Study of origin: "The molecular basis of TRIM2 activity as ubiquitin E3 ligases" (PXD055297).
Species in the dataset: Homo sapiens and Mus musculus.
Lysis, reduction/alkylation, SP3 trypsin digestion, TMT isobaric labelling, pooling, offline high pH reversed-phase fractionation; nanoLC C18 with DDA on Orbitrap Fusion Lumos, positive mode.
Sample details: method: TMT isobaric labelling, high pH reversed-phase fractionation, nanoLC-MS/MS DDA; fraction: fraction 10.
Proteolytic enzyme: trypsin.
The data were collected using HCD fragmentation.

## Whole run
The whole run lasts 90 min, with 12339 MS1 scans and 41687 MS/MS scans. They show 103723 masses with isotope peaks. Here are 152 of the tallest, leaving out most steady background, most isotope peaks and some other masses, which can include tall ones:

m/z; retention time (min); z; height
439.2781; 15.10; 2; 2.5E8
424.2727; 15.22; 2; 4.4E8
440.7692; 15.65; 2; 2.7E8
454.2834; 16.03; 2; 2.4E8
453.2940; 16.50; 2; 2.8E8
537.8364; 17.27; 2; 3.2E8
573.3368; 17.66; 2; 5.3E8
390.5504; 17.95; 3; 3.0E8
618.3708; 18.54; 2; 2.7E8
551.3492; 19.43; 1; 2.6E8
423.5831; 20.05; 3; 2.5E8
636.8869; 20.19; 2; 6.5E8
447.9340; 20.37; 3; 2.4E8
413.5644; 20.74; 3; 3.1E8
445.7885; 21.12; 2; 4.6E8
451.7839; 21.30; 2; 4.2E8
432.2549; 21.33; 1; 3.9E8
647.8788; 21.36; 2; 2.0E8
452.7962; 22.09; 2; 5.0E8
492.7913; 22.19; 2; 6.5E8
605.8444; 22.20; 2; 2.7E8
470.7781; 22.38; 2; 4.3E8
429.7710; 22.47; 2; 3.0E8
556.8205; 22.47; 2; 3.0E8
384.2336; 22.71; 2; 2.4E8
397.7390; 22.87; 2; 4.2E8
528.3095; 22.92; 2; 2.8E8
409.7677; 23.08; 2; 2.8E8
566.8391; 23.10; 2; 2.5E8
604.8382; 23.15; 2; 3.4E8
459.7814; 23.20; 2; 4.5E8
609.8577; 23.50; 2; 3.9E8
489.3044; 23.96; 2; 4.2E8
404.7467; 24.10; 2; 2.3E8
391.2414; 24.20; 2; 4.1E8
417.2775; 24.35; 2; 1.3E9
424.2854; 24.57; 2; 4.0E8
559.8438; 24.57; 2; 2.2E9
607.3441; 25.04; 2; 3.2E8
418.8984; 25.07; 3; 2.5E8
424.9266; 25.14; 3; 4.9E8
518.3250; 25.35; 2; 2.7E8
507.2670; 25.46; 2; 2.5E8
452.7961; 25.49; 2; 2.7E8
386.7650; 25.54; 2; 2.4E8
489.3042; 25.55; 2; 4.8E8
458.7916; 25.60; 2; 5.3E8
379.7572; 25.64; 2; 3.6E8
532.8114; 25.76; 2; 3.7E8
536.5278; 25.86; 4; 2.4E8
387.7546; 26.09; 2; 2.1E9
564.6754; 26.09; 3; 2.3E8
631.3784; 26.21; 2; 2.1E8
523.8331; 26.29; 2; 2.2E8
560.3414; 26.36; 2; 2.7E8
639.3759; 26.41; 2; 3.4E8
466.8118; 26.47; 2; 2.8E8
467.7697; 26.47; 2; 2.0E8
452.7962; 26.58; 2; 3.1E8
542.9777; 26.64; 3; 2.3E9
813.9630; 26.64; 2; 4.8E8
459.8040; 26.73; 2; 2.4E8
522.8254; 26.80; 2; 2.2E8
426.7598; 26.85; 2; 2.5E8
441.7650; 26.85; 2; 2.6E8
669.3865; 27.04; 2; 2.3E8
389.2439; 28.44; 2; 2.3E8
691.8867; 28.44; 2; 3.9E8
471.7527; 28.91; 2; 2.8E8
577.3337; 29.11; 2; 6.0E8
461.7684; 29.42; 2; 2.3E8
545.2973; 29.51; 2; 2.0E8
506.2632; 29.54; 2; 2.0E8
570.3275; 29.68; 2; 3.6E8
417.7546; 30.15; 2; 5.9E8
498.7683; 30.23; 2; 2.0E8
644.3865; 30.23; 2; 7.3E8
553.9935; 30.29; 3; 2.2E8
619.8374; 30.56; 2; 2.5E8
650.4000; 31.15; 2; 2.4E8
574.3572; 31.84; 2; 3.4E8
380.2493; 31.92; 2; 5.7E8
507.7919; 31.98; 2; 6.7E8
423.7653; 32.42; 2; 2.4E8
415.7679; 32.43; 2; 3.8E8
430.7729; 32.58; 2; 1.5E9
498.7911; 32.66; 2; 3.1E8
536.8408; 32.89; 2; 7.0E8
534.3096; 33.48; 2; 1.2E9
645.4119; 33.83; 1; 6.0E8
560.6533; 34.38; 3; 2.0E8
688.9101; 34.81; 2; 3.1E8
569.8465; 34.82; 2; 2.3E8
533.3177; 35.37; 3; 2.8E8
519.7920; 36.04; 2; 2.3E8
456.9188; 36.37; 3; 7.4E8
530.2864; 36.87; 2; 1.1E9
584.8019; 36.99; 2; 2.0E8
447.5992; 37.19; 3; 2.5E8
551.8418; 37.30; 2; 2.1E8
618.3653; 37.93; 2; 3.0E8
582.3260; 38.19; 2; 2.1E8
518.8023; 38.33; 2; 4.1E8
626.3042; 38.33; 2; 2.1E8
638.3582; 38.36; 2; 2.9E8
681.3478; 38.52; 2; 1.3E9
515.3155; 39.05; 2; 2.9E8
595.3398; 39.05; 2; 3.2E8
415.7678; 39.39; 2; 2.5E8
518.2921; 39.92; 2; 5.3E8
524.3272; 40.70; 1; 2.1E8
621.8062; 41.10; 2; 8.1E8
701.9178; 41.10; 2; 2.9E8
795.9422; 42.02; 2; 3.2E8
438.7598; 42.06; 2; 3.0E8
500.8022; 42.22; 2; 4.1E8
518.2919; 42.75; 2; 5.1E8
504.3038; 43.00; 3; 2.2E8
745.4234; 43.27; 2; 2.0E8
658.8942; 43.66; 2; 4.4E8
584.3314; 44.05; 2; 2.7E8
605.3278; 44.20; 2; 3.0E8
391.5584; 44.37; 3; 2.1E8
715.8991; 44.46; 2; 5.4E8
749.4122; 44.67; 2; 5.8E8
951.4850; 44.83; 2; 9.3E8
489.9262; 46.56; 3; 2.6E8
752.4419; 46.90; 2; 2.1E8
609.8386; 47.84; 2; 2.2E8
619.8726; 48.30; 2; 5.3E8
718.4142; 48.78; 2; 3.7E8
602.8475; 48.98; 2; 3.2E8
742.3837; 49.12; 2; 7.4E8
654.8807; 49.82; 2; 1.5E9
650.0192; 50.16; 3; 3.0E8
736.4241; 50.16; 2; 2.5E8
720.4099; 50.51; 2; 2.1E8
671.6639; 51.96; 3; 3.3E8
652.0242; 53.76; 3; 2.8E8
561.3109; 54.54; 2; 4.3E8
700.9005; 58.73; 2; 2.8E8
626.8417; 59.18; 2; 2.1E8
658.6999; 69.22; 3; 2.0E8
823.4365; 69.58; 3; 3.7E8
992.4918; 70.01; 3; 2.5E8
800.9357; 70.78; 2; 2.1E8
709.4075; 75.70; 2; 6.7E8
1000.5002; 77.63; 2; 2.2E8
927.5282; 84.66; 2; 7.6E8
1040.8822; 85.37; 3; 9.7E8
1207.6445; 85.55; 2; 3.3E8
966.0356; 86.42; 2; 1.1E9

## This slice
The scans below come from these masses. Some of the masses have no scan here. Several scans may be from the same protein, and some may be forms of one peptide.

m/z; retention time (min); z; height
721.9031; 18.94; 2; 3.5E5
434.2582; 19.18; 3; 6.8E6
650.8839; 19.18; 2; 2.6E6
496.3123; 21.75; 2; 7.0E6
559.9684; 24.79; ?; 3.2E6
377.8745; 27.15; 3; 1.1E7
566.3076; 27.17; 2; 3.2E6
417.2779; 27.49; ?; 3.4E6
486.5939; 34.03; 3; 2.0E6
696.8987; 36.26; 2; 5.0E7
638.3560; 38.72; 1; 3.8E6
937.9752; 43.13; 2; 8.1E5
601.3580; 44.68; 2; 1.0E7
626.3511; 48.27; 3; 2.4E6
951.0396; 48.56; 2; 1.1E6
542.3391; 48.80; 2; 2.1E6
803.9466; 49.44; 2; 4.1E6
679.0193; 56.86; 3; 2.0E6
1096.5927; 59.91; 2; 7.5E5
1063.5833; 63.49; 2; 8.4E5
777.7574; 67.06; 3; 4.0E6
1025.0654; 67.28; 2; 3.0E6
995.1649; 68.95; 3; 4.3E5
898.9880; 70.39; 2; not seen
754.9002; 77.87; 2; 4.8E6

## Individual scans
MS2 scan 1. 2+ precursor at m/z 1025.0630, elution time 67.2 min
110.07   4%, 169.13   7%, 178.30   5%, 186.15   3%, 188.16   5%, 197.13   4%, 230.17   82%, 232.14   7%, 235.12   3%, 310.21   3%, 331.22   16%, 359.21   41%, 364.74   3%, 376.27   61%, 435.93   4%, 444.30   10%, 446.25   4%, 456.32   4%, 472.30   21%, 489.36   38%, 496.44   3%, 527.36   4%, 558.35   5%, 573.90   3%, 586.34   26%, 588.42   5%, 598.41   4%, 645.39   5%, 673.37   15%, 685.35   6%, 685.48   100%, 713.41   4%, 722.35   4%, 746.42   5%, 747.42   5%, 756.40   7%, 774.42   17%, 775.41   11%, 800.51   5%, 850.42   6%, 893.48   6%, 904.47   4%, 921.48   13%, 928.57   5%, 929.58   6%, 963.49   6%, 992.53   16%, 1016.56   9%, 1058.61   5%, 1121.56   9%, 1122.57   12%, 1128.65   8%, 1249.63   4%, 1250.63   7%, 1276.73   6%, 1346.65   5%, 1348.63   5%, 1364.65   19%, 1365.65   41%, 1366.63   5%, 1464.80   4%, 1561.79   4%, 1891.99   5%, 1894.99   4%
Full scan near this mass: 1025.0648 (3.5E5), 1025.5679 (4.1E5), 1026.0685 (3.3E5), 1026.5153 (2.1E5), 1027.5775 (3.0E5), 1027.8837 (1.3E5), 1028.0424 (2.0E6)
Candidate: [TMT6plex]-ELNSTFAEQDPVLK[TMT6plex]
Conf.: 99%
Source protein: Small subunit processome component 20 homolog (Utp20, Q5XG71)
Fragment matches:
| m/z | ion |
|---|---|
| 230.17 | cleaved tag |
| 310.21 | int(PVL) |
| 331.22 | a(1) |
| 359.21 | b(1) |
| 376.27 | y(1) |
| 444.30 | a(2) |
| 472.30 | b(2) |
| 489.36 | y(2) |
| 558.35 | a(3) |
| 586.34 | b(3) |
| 588.42 | y(3) |
| 673.37 | b(4) |
| 685.48 | y(4) |
| 774.42 | b(5) |
| 800.51 | y(5) |
| 904.47 | b(6)-NH3 |
| 921.48 | b(6) |
| 928.57 | y(6) |
| 929.58 | y(6) 13C |
| 992.53 | b(7) |
| 1016.56 | prec-NH3++ |
| 1121.56 | b(8) |
| 1122.57 | b(8) 13C |
| 1128.65 | y(8) |
| 1249.63 | b(9) |
| 1346.65 | b(10)-H2O |
| 1364.65 | b(10) |

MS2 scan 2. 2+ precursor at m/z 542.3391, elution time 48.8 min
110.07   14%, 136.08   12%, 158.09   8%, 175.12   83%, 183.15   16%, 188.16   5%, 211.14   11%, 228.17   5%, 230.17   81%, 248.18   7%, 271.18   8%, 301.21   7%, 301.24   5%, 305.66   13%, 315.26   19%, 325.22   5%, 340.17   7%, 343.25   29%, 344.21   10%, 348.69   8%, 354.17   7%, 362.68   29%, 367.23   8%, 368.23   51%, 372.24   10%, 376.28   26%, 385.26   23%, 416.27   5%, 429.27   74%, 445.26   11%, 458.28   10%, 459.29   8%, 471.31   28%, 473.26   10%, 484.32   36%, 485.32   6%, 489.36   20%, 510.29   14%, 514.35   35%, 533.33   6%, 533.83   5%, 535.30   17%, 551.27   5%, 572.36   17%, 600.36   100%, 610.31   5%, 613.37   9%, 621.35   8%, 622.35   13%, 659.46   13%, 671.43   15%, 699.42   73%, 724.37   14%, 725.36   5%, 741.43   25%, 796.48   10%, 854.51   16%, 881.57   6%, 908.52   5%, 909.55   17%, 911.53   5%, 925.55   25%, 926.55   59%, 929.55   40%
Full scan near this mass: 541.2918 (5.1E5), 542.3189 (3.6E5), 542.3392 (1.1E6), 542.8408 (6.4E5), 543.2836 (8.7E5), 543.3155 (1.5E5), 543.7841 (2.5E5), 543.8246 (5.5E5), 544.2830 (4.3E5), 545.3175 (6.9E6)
Candidate: [TMT6plex]-LQEVPLR
Conf.: 99%
Source protein: Small subunit processome component 20 homolog (Utp20, Q5XG71)
Fragment matches:
| m/z | ion |
|---|---|
| 158.09 | y(1)-NH3 |
| 175.12 | y(1) |
| 183.15 | int(PL-CO) |
| 211.14 | int(PL) |
| 230.17 | cleaved tag |
| 271.18 | y(2)-NH3 |
| 315.26 | a(1) |
| 343.25 | b(1) |
| 368.23 | y(3)-NH3 |
| 385.26 | y(3) |
| 471.31 | b(2) |
| 484.32 | y(4) |
| 533.33 | prec-H2O++ |
| 533.83 | prec-NH3++ |
| 572.36 | a(3) |
| 600.36 | b(3) |
| 613.37 | y(5) |
| 671.43 | a(4) |
| 699.42 | b(4) |
| 741.43 | y(6) |
| 796.48 | b(5) |

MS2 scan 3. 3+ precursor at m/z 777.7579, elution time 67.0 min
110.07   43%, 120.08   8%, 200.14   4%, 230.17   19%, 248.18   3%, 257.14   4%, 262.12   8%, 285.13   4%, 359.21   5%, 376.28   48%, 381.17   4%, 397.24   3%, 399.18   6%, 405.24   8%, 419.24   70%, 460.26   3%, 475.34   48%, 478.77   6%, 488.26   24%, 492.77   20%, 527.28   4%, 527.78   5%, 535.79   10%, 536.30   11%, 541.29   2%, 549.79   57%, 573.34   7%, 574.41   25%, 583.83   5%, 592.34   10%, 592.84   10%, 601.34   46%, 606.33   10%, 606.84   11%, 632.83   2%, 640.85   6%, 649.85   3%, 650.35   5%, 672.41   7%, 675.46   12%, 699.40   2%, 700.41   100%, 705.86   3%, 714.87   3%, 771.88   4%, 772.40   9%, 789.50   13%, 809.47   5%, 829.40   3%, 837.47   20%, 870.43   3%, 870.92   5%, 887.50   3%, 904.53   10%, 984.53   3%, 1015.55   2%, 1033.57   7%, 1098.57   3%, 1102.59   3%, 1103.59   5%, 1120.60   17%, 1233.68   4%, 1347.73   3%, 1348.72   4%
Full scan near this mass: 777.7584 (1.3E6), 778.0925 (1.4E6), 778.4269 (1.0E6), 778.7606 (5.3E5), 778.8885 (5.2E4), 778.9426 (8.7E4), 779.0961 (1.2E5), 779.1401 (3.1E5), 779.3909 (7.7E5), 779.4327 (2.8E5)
Candidate: [TMT6plex]-EEIVHFNISEDNTVVK[TMT6plex]
Conf.: 99%
Source protein: Small subunit processome component 20 homolog (Utp20, Q5XG71)
Fragment matches:
| m/z | ion |
|---|---|
| 110.07 | H immonium |
| 120.08 | F immonium |
| 230.17 | cleaved tag |
| 257.14 | int(HF-CO) |
| 262.12 | int(FN) |
| 285.13 | int(HF) |
| 359.21 | b(1) |
| 376.28 | y(1) |
| 399.18 | int(HFN) |
| 419.24 | b(5)++ |
| 460.26 | a(2) |
| 475.34 | y(2) |
| 488.26 | b(2) |
| 492.77 | b(6)++ |
| 549.79 | b(7)++ |
| 573.34 | a(3) |
| 574.41 | y(3) |
| 601.34 | b(3) |
| 606.33 | b(8)++ |
| 606.84 | b(8)++ 13C |
| 640.85 | b(9)-H2O++ |
| 649.85 | b(9)++ |
| 672.41 | a(4) |
| 675.46 | y(4) |
| 700.41 | b(4) |
| 705.86 | b(10)-NH3++ |
| 771.88 | b(11)++ |
| 789.50 | y(5) |
| 809.47 | a(5) |
| 837.47 | b(5) |
| 870.43 | b(13)-H2O++ |
| 870.92 | b(13)-NH3++ |
| 887.50 | y(6)-NH3 |
| 904.53 | y(6) |
| 984.53 | b(6) |
| 1033.57 | y(7) |
| 1098.57 | b(7) |
| 1102.59 | y(8)-H2O |
| 1103.59 | y(8)-NH3 |
| 1120.60 | y(8) |
| 1233.68 | y(9) |
| 1347.73 | y(10) |
| 1348.72 | y(10) 13C |

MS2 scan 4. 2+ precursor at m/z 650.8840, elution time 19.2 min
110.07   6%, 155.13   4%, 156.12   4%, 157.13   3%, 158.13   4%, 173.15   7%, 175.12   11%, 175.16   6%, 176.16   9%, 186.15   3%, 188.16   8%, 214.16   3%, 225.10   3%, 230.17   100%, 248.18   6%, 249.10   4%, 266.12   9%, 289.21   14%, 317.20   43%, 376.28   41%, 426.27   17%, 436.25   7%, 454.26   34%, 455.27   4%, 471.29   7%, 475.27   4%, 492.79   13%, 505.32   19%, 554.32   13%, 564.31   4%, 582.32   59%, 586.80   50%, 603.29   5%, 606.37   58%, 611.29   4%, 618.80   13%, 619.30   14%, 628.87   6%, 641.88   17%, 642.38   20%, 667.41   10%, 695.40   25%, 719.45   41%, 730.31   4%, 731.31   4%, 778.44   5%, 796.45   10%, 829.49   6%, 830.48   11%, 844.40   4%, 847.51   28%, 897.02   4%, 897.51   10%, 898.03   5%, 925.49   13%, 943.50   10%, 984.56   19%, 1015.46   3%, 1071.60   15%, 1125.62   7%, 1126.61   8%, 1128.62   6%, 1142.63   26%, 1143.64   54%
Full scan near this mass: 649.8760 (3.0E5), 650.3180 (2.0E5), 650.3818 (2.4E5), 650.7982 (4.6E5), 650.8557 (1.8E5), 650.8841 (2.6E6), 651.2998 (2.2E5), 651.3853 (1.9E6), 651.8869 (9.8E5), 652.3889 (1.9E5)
Candidate: [TMT6plex]-SHQITEK[TMT6plex]
Conf.: 99%
Source protein: Small subunit processome component 20 homolog (Utp20, Q5XG71)
Fragment matches:
| m/z | ion |
|---|---|
| 110.07 | H immonium |
| 230.17 | cleaved tag |
| 266.12 | int(HQ) |
| 289.21 | a(1) |
| 317.20 | b(1) |
| 376.28 | y(1) |
| 426.27 | a(2) |
| 436.25 | b(2)-H2O |
| 454.26 | b(2) |
| 492.79 | y(6)++ |
| 505.32 | y(2) |
| 554.32 | a(3) |
| 564.31 | b(3)-H2O |
| 582.32 | b(3) |
| 606.37 | y(3) |
| 641.88 | prec-H2O++ |
| 642.38 | prec-NH3++ |
| 667.41 | a(4) |
| 695.40 | b(4) |
| 719.45 | y(4) |
| 778.44 | b(5)-H2O |
| 796.45 | b(5) |
| 830.48 | y(5)-NH3 |
| 847.51 | y(5) |
| 925.49 | b(6) |
| 984.56 | y(6) |

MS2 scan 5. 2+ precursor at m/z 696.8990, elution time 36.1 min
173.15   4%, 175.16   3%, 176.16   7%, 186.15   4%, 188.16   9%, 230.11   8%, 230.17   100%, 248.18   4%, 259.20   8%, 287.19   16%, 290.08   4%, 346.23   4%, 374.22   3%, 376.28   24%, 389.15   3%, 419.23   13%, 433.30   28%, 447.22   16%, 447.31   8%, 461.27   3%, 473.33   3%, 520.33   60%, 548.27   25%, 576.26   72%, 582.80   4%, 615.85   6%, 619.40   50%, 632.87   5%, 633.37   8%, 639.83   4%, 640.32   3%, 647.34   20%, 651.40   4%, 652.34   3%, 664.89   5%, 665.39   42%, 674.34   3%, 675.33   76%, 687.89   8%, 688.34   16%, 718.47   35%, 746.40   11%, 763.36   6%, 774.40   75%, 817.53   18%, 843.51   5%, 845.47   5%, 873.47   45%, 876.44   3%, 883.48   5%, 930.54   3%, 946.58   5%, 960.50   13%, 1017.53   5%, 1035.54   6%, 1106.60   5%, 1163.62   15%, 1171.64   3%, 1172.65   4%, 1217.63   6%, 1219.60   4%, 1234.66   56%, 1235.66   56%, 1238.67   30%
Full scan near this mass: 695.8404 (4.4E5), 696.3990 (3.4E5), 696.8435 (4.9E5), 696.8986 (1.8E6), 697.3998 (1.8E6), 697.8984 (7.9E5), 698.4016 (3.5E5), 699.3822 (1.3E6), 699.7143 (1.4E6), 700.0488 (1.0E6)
Candidate: [TMT6plex]-GC[Carbamidomethyl]EVVVSGK[TMT6plex]
Conf.: 99%
Source protein: Small ribosomal subunit protein uS3 (Rps3, P62908)
Fragment matches:
| m/z | ion |
|---|---|
| 230.17 | cleaved tag |
| 259.20 | a(1) |
| 287.19 | b(1) |
| 290.08 | int(C[Carbamidomethyl]E) |
| 376.28 | y(1) |
| 389.15 | int(C[Carbamidomethyl]EV) |
| 419.23 | a(2) |
| 433.30 | y(2) |
| 447.22 | b(2) |
| 520.33 | y(3) |
| 548.27 | a(3) |
| 576.26 | b(3) |
| 619.40 | y(4) |
| 647.34 | a(4) |
| 675.33 | b(4) |
| 687.89 | prec-H2O++ |
| 718.47 | y(5) |
| 746.40 | a(5) |
| 774.40 | b(5) |
| 817.53 | y(6) |
| 845.47 | a(6) |
| 873.47 | b(6) |
| 946.58 | y(7) |
| 960.50 | b(7) |
| 1017.53 | b(8) |

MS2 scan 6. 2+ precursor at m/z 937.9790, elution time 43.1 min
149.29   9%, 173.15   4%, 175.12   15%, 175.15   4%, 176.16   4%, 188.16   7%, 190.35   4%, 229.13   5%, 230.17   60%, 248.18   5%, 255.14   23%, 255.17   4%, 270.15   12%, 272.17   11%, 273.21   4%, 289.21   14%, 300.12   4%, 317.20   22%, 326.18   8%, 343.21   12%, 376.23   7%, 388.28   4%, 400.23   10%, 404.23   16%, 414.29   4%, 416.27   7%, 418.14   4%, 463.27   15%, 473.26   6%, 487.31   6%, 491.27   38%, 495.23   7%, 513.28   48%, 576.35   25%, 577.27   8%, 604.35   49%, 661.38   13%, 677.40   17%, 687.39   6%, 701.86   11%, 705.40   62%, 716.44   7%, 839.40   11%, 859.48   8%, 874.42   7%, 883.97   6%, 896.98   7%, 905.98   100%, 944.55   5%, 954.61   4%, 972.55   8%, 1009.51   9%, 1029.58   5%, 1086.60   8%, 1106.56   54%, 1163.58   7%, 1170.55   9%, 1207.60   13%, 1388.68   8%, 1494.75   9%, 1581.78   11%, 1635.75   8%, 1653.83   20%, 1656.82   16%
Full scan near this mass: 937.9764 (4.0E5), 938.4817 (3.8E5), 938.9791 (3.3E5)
Candidate: [TMT6plex]-SSSLTPGLGGPDSM[Oxidation]APR
Conf.: 99%
Source protein: Protein shisa-7 (Shisa7, Q8C3Q5)
Fragment matches:
| m/z | ion |
|---|---|
| 175.12 | y(1) |
| 230.17 | cleaved tag |
| 255.14 | y(2)-NH3 |
| 272.17 | y(2) |
| 289.21 | a(1) |
| 300.12 | int(PDS) |
| 317.20 | b(1) |
| 326.18 | y(3)-NH3 |
| 343.21 | y(3) |
| 376.23 | a(2) |
| 404.23 | b(2) |
| 463.27 | a(3) |
| 473.26 | b(3)-H2O |
| 491.27 | b(3) |
| 513.28 | y(5)-CH4SO |
| 576.35 | a(4) |
| 577.27 | y(5) |
| 604.35 | b(4) |
| 677.40 | a(5) |
| 687.39 | b(5)-H2O |
| 705.40 | b(5) |
| 839.40 | y(9)-CH4SO |
| 859.48 | b(7) |
| 905.98 | prec-CH4SO++ |
| 972.55 | b(8) |
| 1009.51 | y(11)-CH4SO |
| 1029.58 | b(9) |
| 1086.60 | b(10) |
| 1106.56 | y(12)-CH4SO |
| 1170.55 | y(12) |
| 1207.60 | y(13)-CH4SO |
| 1494.75 | y(16)-CH4SO |

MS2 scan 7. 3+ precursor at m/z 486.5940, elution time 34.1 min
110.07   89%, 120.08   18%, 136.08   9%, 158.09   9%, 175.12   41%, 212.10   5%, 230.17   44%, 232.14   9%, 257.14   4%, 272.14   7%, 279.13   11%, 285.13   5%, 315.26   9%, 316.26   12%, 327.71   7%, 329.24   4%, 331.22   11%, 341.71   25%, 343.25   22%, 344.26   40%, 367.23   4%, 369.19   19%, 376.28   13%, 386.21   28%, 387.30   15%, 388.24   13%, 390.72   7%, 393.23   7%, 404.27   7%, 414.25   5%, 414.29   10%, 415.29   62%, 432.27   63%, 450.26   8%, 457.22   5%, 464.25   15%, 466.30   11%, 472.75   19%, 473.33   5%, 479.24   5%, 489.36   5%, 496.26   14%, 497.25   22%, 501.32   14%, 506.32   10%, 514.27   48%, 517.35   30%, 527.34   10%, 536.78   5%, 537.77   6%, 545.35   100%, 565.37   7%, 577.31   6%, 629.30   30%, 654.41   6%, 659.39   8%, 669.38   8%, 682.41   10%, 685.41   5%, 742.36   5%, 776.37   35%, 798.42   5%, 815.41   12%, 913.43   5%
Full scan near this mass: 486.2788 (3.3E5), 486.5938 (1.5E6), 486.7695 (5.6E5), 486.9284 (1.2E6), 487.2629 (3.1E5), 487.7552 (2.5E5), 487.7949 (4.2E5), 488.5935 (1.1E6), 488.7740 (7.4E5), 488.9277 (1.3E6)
Candidate: [TMT6plex]-TTLHFDQPNR
Conf.: 99%
Source protein: RAB11-binding protein RELCH (Relch, Q148V7)
Fragment matches:
| m/z | ion |
|---|---|
| 110.07 | H immonium |
| 120.08 | F immonium |
| 158.09 | y(1)-NH3 |
| 175.12 | y(1) |
| 212.10 | int(PN) |
| 230.17 | cleaved tag |
| 257.14 | int(HF-CO) |
| 272.14 | y(2)-NH3 |
| 285.13 | int(HF) |
| 331.22 | b(1) |
| 341.71 | b(4)++ |
| 369.19 | y(3)-NH3 |
| 386.21 | y(3) |
| 404.27 | a(2) |
| 432.27 | b(2) |
| 457.22 | y(7)++ |
| 472.75 | b(6)++ |
| 496.26 | y(4)-H2O |
| 497.25 | y(4)-NH3 |
| 514.27 | y(4) |
| 517.35 | a(3) |
| 527.34 | b(3)-H2O |
| 536.78 | b(7)++ |
| 545.35 | b(3) |
| 629.30 | y(5) |
| 654.41 | a(4) |
| 682.41 | b(4) |
| 776.37 | y(6) |
| 913.43 | y(7) |

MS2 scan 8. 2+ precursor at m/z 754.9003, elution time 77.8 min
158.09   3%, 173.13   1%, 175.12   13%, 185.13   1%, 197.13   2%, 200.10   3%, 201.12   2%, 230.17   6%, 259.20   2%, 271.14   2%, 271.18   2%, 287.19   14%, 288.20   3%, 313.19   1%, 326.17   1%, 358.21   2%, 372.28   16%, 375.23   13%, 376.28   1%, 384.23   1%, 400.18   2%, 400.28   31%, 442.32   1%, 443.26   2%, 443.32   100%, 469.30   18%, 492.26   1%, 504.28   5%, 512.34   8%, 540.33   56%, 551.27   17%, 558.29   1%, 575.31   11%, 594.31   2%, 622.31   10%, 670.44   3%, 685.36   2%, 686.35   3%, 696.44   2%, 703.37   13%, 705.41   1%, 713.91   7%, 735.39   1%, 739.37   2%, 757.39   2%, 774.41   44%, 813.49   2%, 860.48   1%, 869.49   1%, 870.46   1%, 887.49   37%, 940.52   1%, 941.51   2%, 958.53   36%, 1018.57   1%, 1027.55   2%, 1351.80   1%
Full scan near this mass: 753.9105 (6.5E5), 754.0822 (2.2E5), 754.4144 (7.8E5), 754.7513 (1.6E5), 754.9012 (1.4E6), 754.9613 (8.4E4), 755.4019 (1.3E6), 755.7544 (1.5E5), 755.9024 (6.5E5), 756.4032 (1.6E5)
Candidate: [TMT6plex]-GLC[Trioxidation]AIAQAESLR
Conf.: 90%
Source protein: Small ribosomal subunit protein uS3 (Rps3, P62908)
Fragment matches:
| m/z | ion |
|---|---|
| 158.09 | y(1)-NH3 |
| 173.13 | int(SL-CO) |
| 175.12 | y(1) |
| 185.13 | int(AI) |
| 200.10 | int(AQ) |
| 201.12 | int(SL) |
| 230.17 | cleaved tag |
| 259.20 | a(1) |
| 271.14 | int(AQA) |
| 271.18 | y(2)-NH3 |
| 287.19 | b(1) |
| 288.20 | y(2) |
| 313.19 | int(IAQ) |
| 358.21 | y(3)-NH3 |
| 372.28 | a(2) |
| 375.23 | y(3) |
| 384.23 | int(AIAQ) |
| 400.18 | int(AQAE) |
| 400.28 | b(2) |
| 504.28 | y(4) |
| 551.27 | b(3) |
| 558.29 | y(5)-NH3 |
| 575.31 | y(5) |
| 594.31 | a(4) |
| 622.31 | b(4) |
| 685.36 | y(6)-H2O |
| 686.35 | y(6)-NH3 |
| 703.37 | y(6) |
| 735.39 | b(5) |
| 757.39 | y(7)-NH3 |
| 774.41 | y(7) |
| 869.49 | y(8)-H2O |
| 870.46 | y(8)-NH3 |
| 887.49 | y(8) |
| 940.52 | y(9)-H2O |
| 941.51 | y(9)-NH3 |
| 958.53 | y(9) |

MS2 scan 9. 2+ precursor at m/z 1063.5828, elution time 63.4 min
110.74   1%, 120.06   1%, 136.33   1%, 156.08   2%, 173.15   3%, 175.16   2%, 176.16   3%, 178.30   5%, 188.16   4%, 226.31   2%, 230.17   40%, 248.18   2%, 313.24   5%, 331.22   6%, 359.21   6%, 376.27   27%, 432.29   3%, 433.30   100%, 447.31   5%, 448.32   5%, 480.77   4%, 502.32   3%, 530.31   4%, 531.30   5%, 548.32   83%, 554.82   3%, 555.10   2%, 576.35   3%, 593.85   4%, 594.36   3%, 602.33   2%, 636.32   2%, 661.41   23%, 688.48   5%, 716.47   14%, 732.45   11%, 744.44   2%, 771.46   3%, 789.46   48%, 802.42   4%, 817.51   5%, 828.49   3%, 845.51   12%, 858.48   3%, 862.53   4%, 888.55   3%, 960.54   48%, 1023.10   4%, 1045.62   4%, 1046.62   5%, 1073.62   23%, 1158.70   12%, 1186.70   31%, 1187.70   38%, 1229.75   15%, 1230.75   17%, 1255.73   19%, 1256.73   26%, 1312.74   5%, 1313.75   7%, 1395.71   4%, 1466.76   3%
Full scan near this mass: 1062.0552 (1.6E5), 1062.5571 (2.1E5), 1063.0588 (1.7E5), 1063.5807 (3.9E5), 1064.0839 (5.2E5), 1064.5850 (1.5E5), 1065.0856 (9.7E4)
Candidate: [TMT6plex]-EK[TMT6plex]EDLLC[Carbamidomethyl]GATDGK[TMT6plex] selected as M+3
Conf.: 90%
Source protein: Cation-independent mannose-6-phosphate receptor (IGF2R, P11717, Homo sapiens)
Fragment matches:
| m/z | ion |
|---|---|
| 230.17 | cleaved tag |
| 331.22 | a(1) |
| 359.21 | b(1) |
| 376.27 | y(1) |
| 433.30 | y(2) |
| 530.31 | y(3)-H2O |
| 531.30 | y(3)-NH3 |
| 548.32 | y(3) |
| 593.85 | b(6)++ |
| 602.33 | int(K[TMT6plex]ED) |
| 688.48 | a(2) |
| 716.47 | b(2) |
| 828.49 | b(3)-NH3 |
| 845.51 | b(3) |
| 960.54 | b(4) |
| 1045.62 | a(5) |
| 1046.62 | a(5) 13C |
| 1073.62 | b(5) |
| 1158.70 | a(6) |
| 1186.70 | b(6) |
| 1187.70 | b(6) 13C |

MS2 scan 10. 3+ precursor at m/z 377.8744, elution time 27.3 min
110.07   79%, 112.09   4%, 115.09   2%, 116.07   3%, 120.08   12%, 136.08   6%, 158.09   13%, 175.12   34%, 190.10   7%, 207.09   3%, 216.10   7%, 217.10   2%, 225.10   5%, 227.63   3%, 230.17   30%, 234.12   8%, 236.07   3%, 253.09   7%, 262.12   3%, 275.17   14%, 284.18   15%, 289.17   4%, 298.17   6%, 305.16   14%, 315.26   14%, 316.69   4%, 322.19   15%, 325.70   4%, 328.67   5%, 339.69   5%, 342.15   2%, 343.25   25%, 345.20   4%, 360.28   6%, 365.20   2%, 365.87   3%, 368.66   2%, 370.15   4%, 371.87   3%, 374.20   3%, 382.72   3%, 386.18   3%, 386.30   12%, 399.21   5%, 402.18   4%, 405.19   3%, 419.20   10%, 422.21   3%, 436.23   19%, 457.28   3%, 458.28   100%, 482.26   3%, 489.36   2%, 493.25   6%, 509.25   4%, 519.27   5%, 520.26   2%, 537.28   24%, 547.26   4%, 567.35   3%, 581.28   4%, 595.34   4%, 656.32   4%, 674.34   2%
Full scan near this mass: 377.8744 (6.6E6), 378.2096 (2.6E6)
Candidate: [TMT6plex]-LDHTNFR
Conf.: 99%
Source protein: Small subunit processome component 20 homolog (Utp20, Q5XG71)
Fragment matches:
| m/z | ion |
|---|---|
| 110.07 | H immonium |
| 112.09 | R-NH3 immonium |
| 120.08 | F immonium |
| 158.09 | y(1)-NH3 |
| 175.12 | y(1) |
| 216.10 | int(TN) |
| 225.10 | int(DH-CO) |
| 230.17 | cleaved tag |
| 234.12 | int(NF-CO) |
| 253.09 | int(DH) |
| 262.12 | int(NF) |
| 289.17 | b(3)-H2O++ |
| 298.17 | b(3)++ |
| 305.16 | y(2)-NH3 |
| 315.26 | a(1) |
| 322.19 | y(2) |
| 328.67 | y(5)-H2O++ |
| 339.69 | b(4)-H2O++ |
| 343.25 | b(1) |
| 371.87 | prec-H2O+++ |
| 386.18 | y(6)-H2O++ |
| 419.20 | y(3)-NH3 |
| 436.23 | y(3) |
| 458.28 | b(2) |
| 519.27 | y(4)-H2O |
| 537.28 | y(4) |
| 567.35 | a(3) |
| 595.34 | b(3) |
| 656.32 | y(5)-H2O |
| 674.34 | y(5) |

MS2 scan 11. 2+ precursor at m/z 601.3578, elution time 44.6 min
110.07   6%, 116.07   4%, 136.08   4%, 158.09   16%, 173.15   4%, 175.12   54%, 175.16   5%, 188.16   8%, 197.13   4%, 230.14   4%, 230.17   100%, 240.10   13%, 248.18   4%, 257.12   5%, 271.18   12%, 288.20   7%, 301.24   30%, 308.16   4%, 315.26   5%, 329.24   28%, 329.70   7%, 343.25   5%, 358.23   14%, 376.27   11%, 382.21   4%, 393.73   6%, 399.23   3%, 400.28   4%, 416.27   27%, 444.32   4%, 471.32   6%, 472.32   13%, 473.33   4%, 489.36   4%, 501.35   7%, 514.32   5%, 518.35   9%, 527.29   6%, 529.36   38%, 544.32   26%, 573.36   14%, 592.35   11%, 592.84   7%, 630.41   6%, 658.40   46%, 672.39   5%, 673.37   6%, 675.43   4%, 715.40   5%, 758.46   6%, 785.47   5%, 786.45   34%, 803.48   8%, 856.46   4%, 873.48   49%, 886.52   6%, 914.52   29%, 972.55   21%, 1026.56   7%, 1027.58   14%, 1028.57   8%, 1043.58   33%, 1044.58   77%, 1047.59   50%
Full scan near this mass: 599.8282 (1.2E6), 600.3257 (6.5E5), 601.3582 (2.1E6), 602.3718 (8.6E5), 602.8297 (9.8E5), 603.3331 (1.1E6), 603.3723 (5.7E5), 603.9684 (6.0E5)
Candidate: [TMT6plex]-VSLEQQLR
Conf.: 99%
Source protein: Tyrosine-protein phosphatase non-receptor type 23 (Ptpn23, Q6PB44)
Fragment matches:
| m/z | ion |
|---|---|
| 158.09 | y(1)-NH3 |
| 175.12 | y(1) |
| 230.17 | cleaved tag |
| 257.12 | int(QQ) |
| 271.18 | y(2)-NH3 |
| 288.20 | y(2) |
| 301.24 | a(1) |
| 329.24 | b(1) |
| 393.73 | y(6)++ |
| 399.23 | y(3)-NH3 |
| 416.27 | b(2) |
| 527.29 | y(4)-NH3 |
| 529.36 | b(3) |
| 544.32 | y(4) |
| 592.35 | prec-H2O++ |
| 592.84 | prec-NH3++ |
| 630.41 | a(4) |
| 658.40 | b(4) |
| 673.37 | y(5) |
| 758.46 | a(5) |
| 786.45 | b(5) |
| 856.46 | y(7)-NH3 |
| 873.48 | y(7) |
| 886.52 | a(6) |
| 914.52 | b(6) |

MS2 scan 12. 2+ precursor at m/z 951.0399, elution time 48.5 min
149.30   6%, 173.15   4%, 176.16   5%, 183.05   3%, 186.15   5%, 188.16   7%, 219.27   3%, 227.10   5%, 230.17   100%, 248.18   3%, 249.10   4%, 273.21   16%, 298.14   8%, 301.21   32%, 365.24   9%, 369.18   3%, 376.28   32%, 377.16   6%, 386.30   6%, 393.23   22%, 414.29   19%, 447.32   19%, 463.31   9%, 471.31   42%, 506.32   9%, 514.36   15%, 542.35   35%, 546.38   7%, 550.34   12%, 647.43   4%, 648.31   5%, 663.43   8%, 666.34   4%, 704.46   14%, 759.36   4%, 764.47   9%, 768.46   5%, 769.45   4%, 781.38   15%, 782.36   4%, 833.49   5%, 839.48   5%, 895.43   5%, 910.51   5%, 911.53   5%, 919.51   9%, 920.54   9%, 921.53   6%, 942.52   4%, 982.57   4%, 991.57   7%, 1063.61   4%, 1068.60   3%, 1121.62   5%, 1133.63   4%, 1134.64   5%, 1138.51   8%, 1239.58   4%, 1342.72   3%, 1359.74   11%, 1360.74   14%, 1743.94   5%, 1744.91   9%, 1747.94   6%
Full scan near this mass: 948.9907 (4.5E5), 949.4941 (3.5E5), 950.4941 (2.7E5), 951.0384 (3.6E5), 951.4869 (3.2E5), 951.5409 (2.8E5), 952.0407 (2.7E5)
Candidate: [TMT6plex]-ALGAPEAAASEGTVAK[TMT6plex]
Conf.: 99%
Source protein: Small subunit processome component 20 homolog (Utp20, Q5XG71)
Fragment matches:
| m/z | ion |
|---|---|
| 227.10 | int(PE) |
| 230.17 | cleaved tag |
| 273.21 | a(1) |
| 298.14 | int(APE) |
| 301.21 | b(1) |
| 369.18 | int(APEA) |
| 376.28 | y(1) |
| 386.30 | a(2) |
| 414.29 | b(2) |
| 447.32 | y(2) |
| 471.31 | b(3) |
| 514.36 | a(4) |
| 542.35 | b(4) |
| 546.38 | y(3) |
| 647.43 | y(4) |
| 704.46 | y(5) |
| 768.46 | b(6) |
| 833.49 | y(6) |
| 839.48 | b(7) |
| 910.51 | b(8) |
| 920.54 | y(7) |
| 942.52 | prec-NH3++ |
| 991.57 | y(8) |
| 1068.60 | b(10) |
| 1133.63 | y(10) |
| 1134.64 | y(10) 13C |
| 1342.72 | y(12)-NH3 |
| 1359.74 | y(12) |
| 1360.74 | y(12) 13C |

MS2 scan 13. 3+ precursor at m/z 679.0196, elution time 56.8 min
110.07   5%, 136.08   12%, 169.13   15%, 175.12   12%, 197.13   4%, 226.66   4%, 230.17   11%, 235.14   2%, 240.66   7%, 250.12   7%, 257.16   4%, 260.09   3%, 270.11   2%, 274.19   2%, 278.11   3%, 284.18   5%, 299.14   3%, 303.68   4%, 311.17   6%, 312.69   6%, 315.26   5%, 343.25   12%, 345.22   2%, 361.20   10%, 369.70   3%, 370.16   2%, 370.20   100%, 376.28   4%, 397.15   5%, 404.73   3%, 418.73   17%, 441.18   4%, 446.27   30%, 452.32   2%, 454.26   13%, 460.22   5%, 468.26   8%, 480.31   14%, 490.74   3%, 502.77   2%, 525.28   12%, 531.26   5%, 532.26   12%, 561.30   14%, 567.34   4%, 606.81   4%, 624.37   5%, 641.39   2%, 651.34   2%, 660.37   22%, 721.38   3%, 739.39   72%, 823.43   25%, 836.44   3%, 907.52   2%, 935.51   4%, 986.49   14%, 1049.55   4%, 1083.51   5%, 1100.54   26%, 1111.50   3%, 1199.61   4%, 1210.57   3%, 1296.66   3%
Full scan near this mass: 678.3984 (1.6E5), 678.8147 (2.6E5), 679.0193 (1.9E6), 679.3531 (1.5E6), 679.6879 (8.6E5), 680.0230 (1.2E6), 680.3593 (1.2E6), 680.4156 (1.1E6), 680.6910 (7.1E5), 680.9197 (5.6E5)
Candidate: [TMT6plex]-IHSGDPVNYYVDTAVR
Conf.: 99%
Source protein: Small ribosomal subunit protein uS3 (Rps3, P62908)
Fragment matches:
| m/z | ion |
|---|---|
| 110.07 | H immonium |
| 136.08 | Y immonium |
| 169.13 | int(PV-CO) |
| 175.12 | y(1) |
| 197.13 | int(PV) |
| 230.17 | cleaved tag |
| 240.66 | b(2)++ |
| 250.12 | int(NY-CO) |
| 257.16 | y(2)-NH3 |
| 260.09 | int(SGD) |
| 270.11 | int(GDP) |
| 274.19 | y(2) |
| 278.11 | int(NY) |
| 284.18 | b(3)++ |
| 303.68 | b(4)-H2O++ |
| 311.17 | int(PVN) |
| 312.69 | b(4)++ |
| 315.26 | a(1) |
| 343.25 | b(1) |
| 345.22 | y(3) |
| 361.20 | b(5)-H2O++ |
| 370.20 | b(5)++ |
| 397.15 | int(HSGD) |
| 418.73 | b(6)++ |
| 441.18 | int(NYY) |
| 446.27 | y(4) |
| 452.32 | a(2) |
| 468.26 | b(7)++ |
| 480.31 | b(2) |
| 525.28 | b(8)++ |
| 561.30 | y(5) |
| 567.34 | b(3) |
| 606.81 | b(9)++ |
| 624.37 | b(4) |
| 660.37 | y(6) |
| 721.38 | b(5)-H2O |
| 739.39 | b(5) |
| 823.43 | y(7) |
| 836.44 | b(6) |
| 907.52 | a(7) |
| 935.51 | b(7) |
| 986.49 | y(8) |
| 1049.55 | b(8) |
| 1083.51 | y(9)-NH3 |
| 1100.54 | y(9) |
| 1199.61 | y(10) |
| 1296.66 | y(11) |

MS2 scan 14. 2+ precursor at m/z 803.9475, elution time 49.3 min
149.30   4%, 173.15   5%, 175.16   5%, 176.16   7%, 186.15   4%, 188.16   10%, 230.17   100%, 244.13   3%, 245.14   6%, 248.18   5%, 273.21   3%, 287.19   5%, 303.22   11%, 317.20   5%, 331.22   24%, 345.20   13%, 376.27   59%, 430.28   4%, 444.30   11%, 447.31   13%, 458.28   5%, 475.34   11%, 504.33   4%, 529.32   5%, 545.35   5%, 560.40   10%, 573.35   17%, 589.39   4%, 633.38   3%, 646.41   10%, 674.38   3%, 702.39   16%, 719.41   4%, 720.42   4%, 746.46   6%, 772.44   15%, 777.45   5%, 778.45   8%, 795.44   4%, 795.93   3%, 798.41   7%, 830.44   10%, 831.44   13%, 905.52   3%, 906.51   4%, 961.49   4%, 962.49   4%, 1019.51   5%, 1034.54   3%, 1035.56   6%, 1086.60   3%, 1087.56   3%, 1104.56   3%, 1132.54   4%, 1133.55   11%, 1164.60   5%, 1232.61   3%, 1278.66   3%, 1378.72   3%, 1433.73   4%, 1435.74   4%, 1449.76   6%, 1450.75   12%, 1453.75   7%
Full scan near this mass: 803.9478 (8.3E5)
Candidate: [TMT6plex]-TLEEQMGNVK[TMT6plex]
Conf.: 99%
Source protein: Small subunit processome component 20 homolog (Utp20, Q5XG71)
Fragment matches:
| m/z | ion |
|---|---|
| 230.17 | cleaved tag |
| 303.22 | a(1) |
| 331.22 | b(1) |
| 376.27 | y(1) |
| 444.30 | b(2) |
| 475.34 | y(2) |
| 545.35 | a(3) |
| 573.35 | b(3) |
| 589.39 | y(3) |
| 646.41 | y(4) |
| 702.39 | b(4) |
| 777.45 | y(5) |
| 795.44 | prec-NH3++ |
| 830.44 | b(5) |
| 905.52 | y(6) |
| 961.49 | b(6) |
| 962.49 | b(6) 13C |
| 1034.54 | y(7) |
| 1132.54 | b(8) |

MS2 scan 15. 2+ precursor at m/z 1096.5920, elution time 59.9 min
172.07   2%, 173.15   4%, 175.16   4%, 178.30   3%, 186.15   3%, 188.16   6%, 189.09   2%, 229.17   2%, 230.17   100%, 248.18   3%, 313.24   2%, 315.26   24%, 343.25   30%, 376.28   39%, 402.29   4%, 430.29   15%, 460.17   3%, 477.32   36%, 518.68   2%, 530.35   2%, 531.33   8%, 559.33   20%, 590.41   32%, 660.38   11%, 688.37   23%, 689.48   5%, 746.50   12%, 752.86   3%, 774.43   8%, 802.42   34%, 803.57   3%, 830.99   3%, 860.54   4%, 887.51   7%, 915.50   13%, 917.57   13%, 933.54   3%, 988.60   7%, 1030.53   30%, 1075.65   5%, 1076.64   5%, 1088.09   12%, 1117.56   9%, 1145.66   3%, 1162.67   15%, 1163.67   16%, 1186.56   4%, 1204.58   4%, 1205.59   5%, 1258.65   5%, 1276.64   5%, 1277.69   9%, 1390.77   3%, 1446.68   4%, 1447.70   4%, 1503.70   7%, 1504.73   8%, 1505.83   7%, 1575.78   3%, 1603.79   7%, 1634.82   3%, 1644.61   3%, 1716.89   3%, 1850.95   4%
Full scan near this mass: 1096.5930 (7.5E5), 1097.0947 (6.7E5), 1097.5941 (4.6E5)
Candidate: [TMT6plex]-LSEENIDSSAGNGVLTK[TMT6plex]
Conf.: 99%
Source protein: RAB11-binding protein RELCH (Relch, Q148V7)
Fragment matches:
| m/z | ion |
|---|---|
| 172.07 | int(GN) |
| 230.17 | cleaved tag |
| 315.26 | a(1) |
| 343.25 | b(1) |
| 376.28 | y(1) |
| 402.29 | a(2) |
| 430.29 | b(2) |
| 460.17 | int(SEEN) |
| 477.32 | y(2) |
| 531.33 | a(3) |
| 559.33 | b(3) |
| 590.41 | y(3) |
| 660.38 | a(4) |
| 688.37 | b(4) |
| 689.48 | y(4) |
| 746.50 | y(5) |
| 774.43 | a(5) |
| 802.42 | b(5) |
| 860.54 | y(6) |
| 887.51 | a(6) |
| 915.50 | b(6) |
| 917.57 | y(7) |
| 988.60 | y(8) |
| 1030.53 | b(7) |
| 1088.09 | prec-NH3++ |
| 1117.56 | b(8) |
| 1162.67 | y(10) |
| 1163.67 | y(10) 13C |
| 1204.58 | b(9) |
| 1205.59 | b(9) 13C |
| 1277.69 | y(11) |
| 1390.77 | y(12) |
| 1446.68 | b(12) |
| 1447.70 | b(12) 13C |
| 1503.70 | b(13) |

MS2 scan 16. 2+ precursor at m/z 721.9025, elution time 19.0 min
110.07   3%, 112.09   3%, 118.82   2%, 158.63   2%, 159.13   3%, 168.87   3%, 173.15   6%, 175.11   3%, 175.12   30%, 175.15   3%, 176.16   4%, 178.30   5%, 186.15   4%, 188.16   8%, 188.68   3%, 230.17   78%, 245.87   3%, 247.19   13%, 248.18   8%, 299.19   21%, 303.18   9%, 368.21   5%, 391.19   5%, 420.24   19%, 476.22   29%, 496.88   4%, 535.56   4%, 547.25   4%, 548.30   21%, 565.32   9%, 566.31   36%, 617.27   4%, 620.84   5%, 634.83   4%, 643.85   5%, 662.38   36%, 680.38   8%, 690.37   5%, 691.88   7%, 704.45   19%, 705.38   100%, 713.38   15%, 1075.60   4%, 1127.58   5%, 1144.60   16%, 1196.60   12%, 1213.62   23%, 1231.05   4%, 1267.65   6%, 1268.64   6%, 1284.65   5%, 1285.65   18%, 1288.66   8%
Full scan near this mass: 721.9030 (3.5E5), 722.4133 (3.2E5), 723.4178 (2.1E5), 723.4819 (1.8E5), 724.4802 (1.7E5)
Candidate: unidentified

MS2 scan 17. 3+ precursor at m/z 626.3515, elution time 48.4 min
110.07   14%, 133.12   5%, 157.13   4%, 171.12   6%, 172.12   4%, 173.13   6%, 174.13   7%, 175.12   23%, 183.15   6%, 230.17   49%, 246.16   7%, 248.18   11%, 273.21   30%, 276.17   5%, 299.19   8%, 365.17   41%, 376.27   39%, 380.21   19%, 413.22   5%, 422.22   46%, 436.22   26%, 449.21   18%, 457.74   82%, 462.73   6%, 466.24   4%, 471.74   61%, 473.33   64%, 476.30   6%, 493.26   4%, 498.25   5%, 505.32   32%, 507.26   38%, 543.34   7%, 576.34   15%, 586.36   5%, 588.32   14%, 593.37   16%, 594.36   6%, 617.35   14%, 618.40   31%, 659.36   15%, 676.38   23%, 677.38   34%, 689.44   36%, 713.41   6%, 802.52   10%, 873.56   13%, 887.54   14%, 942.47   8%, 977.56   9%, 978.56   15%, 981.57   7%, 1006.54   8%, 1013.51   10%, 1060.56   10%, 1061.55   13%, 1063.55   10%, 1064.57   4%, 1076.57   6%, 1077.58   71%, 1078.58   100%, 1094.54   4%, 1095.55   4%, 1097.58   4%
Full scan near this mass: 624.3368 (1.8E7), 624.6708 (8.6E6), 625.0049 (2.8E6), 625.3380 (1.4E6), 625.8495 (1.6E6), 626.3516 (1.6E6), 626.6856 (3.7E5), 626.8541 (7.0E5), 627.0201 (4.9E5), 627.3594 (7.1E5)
Candidate: unknown

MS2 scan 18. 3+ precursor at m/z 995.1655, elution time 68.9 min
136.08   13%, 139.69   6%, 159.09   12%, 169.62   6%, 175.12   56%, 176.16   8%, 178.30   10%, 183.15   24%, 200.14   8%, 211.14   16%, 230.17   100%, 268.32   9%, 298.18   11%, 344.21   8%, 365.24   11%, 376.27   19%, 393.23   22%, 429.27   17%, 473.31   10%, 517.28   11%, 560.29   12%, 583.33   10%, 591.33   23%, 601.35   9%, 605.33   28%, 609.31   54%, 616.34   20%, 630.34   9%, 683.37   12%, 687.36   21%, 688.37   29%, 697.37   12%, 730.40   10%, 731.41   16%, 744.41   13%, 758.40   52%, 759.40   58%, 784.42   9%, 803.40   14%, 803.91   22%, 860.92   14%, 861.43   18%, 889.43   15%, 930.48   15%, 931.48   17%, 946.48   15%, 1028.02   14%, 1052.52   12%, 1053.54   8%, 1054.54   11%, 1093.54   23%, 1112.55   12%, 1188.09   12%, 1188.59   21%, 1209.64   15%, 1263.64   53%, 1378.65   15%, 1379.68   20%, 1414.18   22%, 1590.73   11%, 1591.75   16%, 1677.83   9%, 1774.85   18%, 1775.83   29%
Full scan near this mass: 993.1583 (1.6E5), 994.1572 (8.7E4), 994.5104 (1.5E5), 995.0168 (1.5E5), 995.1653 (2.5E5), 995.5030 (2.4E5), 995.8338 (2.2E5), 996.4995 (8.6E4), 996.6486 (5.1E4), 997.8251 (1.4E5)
Candidate: [TMT6plex]-YTDNK[TMT6plex]EPSPDDGIYWQVNLDR
Conf.: 99%
Source protein: DNA-directed RNA polymerase III subunit RPC3 (Polr3c, Q9D483)
Fragment matches:
| m/z | ion |
|---|---|
| 136.08 | Y immonium |
| 159.09 | W immonium |
| 175.12 | y(1) |
| 230.17 | cleaved tag |
| 365.24 | a(1) |
| 393.23 | b(1) |
| 517.28 | y(4) |
| 601.35 | int(NK[TMT6plex]E) |
| 605.33 | b(6)++ |
| 609.31 | b(3) |
| 616.34 | y(5) |
| 688.37 | b(8)-H2O++ |
| 697.37 | b(8)++ |
| 744.41 | y(6) |
| 803.40 | b(10)++ |
| 860.92 | b(11)++ |
| 889.43 | b(12)++ |
| 930.48 | y(7) |
| 931.48 | y(7) 13C |
| 1093.54 | y(8) |
| 1188.09 | y(18)++ |
| 1188.59 | y(18)++ 13C |
| 1209.64 | b(6) |
| 1263.64 | y(10) |
| 1378.65 | y(11) |
| 1590.73 | y(13) |
| 1591.75 | y(13) 13C |
| 1774.85 | y(15) |

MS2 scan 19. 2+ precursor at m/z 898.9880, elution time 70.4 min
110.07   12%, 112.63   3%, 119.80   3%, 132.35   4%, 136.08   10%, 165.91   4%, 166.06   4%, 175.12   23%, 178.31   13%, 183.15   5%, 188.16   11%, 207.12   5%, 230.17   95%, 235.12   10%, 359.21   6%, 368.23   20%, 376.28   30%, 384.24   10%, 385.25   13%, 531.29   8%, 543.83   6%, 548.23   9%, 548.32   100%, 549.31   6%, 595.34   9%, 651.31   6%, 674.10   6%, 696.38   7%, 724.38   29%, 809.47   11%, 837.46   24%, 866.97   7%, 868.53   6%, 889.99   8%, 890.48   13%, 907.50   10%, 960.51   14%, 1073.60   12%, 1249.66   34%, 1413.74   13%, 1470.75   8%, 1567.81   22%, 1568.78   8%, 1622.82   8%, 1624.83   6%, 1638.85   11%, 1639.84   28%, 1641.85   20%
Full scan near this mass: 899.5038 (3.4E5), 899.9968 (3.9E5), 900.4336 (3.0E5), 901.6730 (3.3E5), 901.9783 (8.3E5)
Candidate: [TMT6plex]-PGPNELPLSDYPLR
Conf.: 99%
Source protein: DENN domain-containing protein 5B (Dennd5b, A2RSQ0)
Fragment matches:
| m/z | ion |
|---|---|
| 136.08 | Y immonium |
| 175.12 | y(1) |
| 230.17 | cleaved tag |
| 368.23 | y(3)-NH3 |
| 384.24 | b(2) |
| 385.25 | y(3) |
| 531.29 | y(4)-NH3 |
| 548.32 | y(4) |
| 595.34 | b(4) |
| 696.38 | a(5) |
| 724.38 | b(5) |
| 809.47 | a(6) |
| 837.46 | b(6) |
| 889.99 | prec-H2O++ |
| 890.48 | prec-NH3++ |
| 960.51 | y(8) |
| 1073.60 | y(9) |
| 1249.66 | b(10) |
| 1413.74 | y(12) |
| 1470.75 | y(13) |

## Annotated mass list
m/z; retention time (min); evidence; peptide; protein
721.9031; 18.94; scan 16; unassigned; -
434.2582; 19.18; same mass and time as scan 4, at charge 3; [TMT6plex]-SHQITEK[TMT6plex]; Utp20
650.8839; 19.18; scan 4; [TMT6plex]-SHQITEK[TMT6plex]; Utp20
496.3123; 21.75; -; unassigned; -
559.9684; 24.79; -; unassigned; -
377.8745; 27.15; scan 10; [TMT6plex]-LDHTNFR; Utp20
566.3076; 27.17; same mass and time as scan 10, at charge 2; [TMT6plex]-LDHTNFR; Utp20
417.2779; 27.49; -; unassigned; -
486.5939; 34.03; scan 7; [TMT6plex]-TTLHFDQPNR; Relch
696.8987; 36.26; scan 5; [TMT6plex]-GC[Carbamidomethyl]EVVVSGK[TMT6plex]; Rps3
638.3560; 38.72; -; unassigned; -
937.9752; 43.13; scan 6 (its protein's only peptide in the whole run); [TMT6plex]-SSSLTPGLGGPDSM[Oxidation]APR; Shisa7 (rests on one peptide)
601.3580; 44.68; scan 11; [TMT6plex]-VSLEQQLR; Ptpn23
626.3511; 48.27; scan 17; unassigned; -
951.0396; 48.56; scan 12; [TMT6plex]-ALGAPEAAASEGTVAK[TMT6plex]; Utp20
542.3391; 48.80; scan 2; [TMT6plex]-LQEVPLR; Utp20
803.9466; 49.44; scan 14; [TMT6plex]-TLEEQMGNVK[TMT6plex]; Utp20
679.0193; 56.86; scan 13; [TMT6plex]-IHSGDPVNYYVDTAVR; Rps3
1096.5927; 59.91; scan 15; [TMT6plex]-LSEENIDSSAGNGVLTK[TMT6plex]; Relch
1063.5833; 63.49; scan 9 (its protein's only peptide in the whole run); [TMT6plex]-EK[TMT6plex]EDLLC[Carbamidomethyl]GATDGK[TMT6plex] selected as M+3; IGF2R (rests on one peptide)
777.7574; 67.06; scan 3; [TMT6plex]-EEIVHFNISEDNTVVK[TMT6plex]; Utp20
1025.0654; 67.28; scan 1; [TMT6plex]-ELNSTFAEQDPVLK[TMT6plex]; Utp20
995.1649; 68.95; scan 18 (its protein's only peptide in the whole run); [TMT6plex]-YTDNK[TMT6plex]EPSPDDGIYWQVNLDR; Polr3c (rests on one peptide)
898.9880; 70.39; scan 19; [TMT6plex]-PGPNELPLSDYPLR; Dennd5b
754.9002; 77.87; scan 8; [TMT6plex]-GLC[Trioxidation]AIAQAESLR; Rps3

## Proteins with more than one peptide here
- Scans 1, 2, 3, 4, 10, 12 and 14: 7 peptides of Small subunit processome component 20 homolog (Utp20, Q5XG71). These scans cover residues 716-722, 815-821, 987-1002, 1689-1698, 1738-1753, 2196-2202 and 2680-2693 of its 2788 residues.
- Scans 5, 8 and 13: 3 peptides of Small ribosomal subunit protein uS3 (Rps3, P62908). These scans cover residues 95-106, 133-141 and 158-173 of its 243 residues.
- Scans 7 and 15: 2 peptides of RAB11-binding protein RELCH (Relch, Q148V7). These scans cover residues 474-483 and 888-904 of its 1216 residues.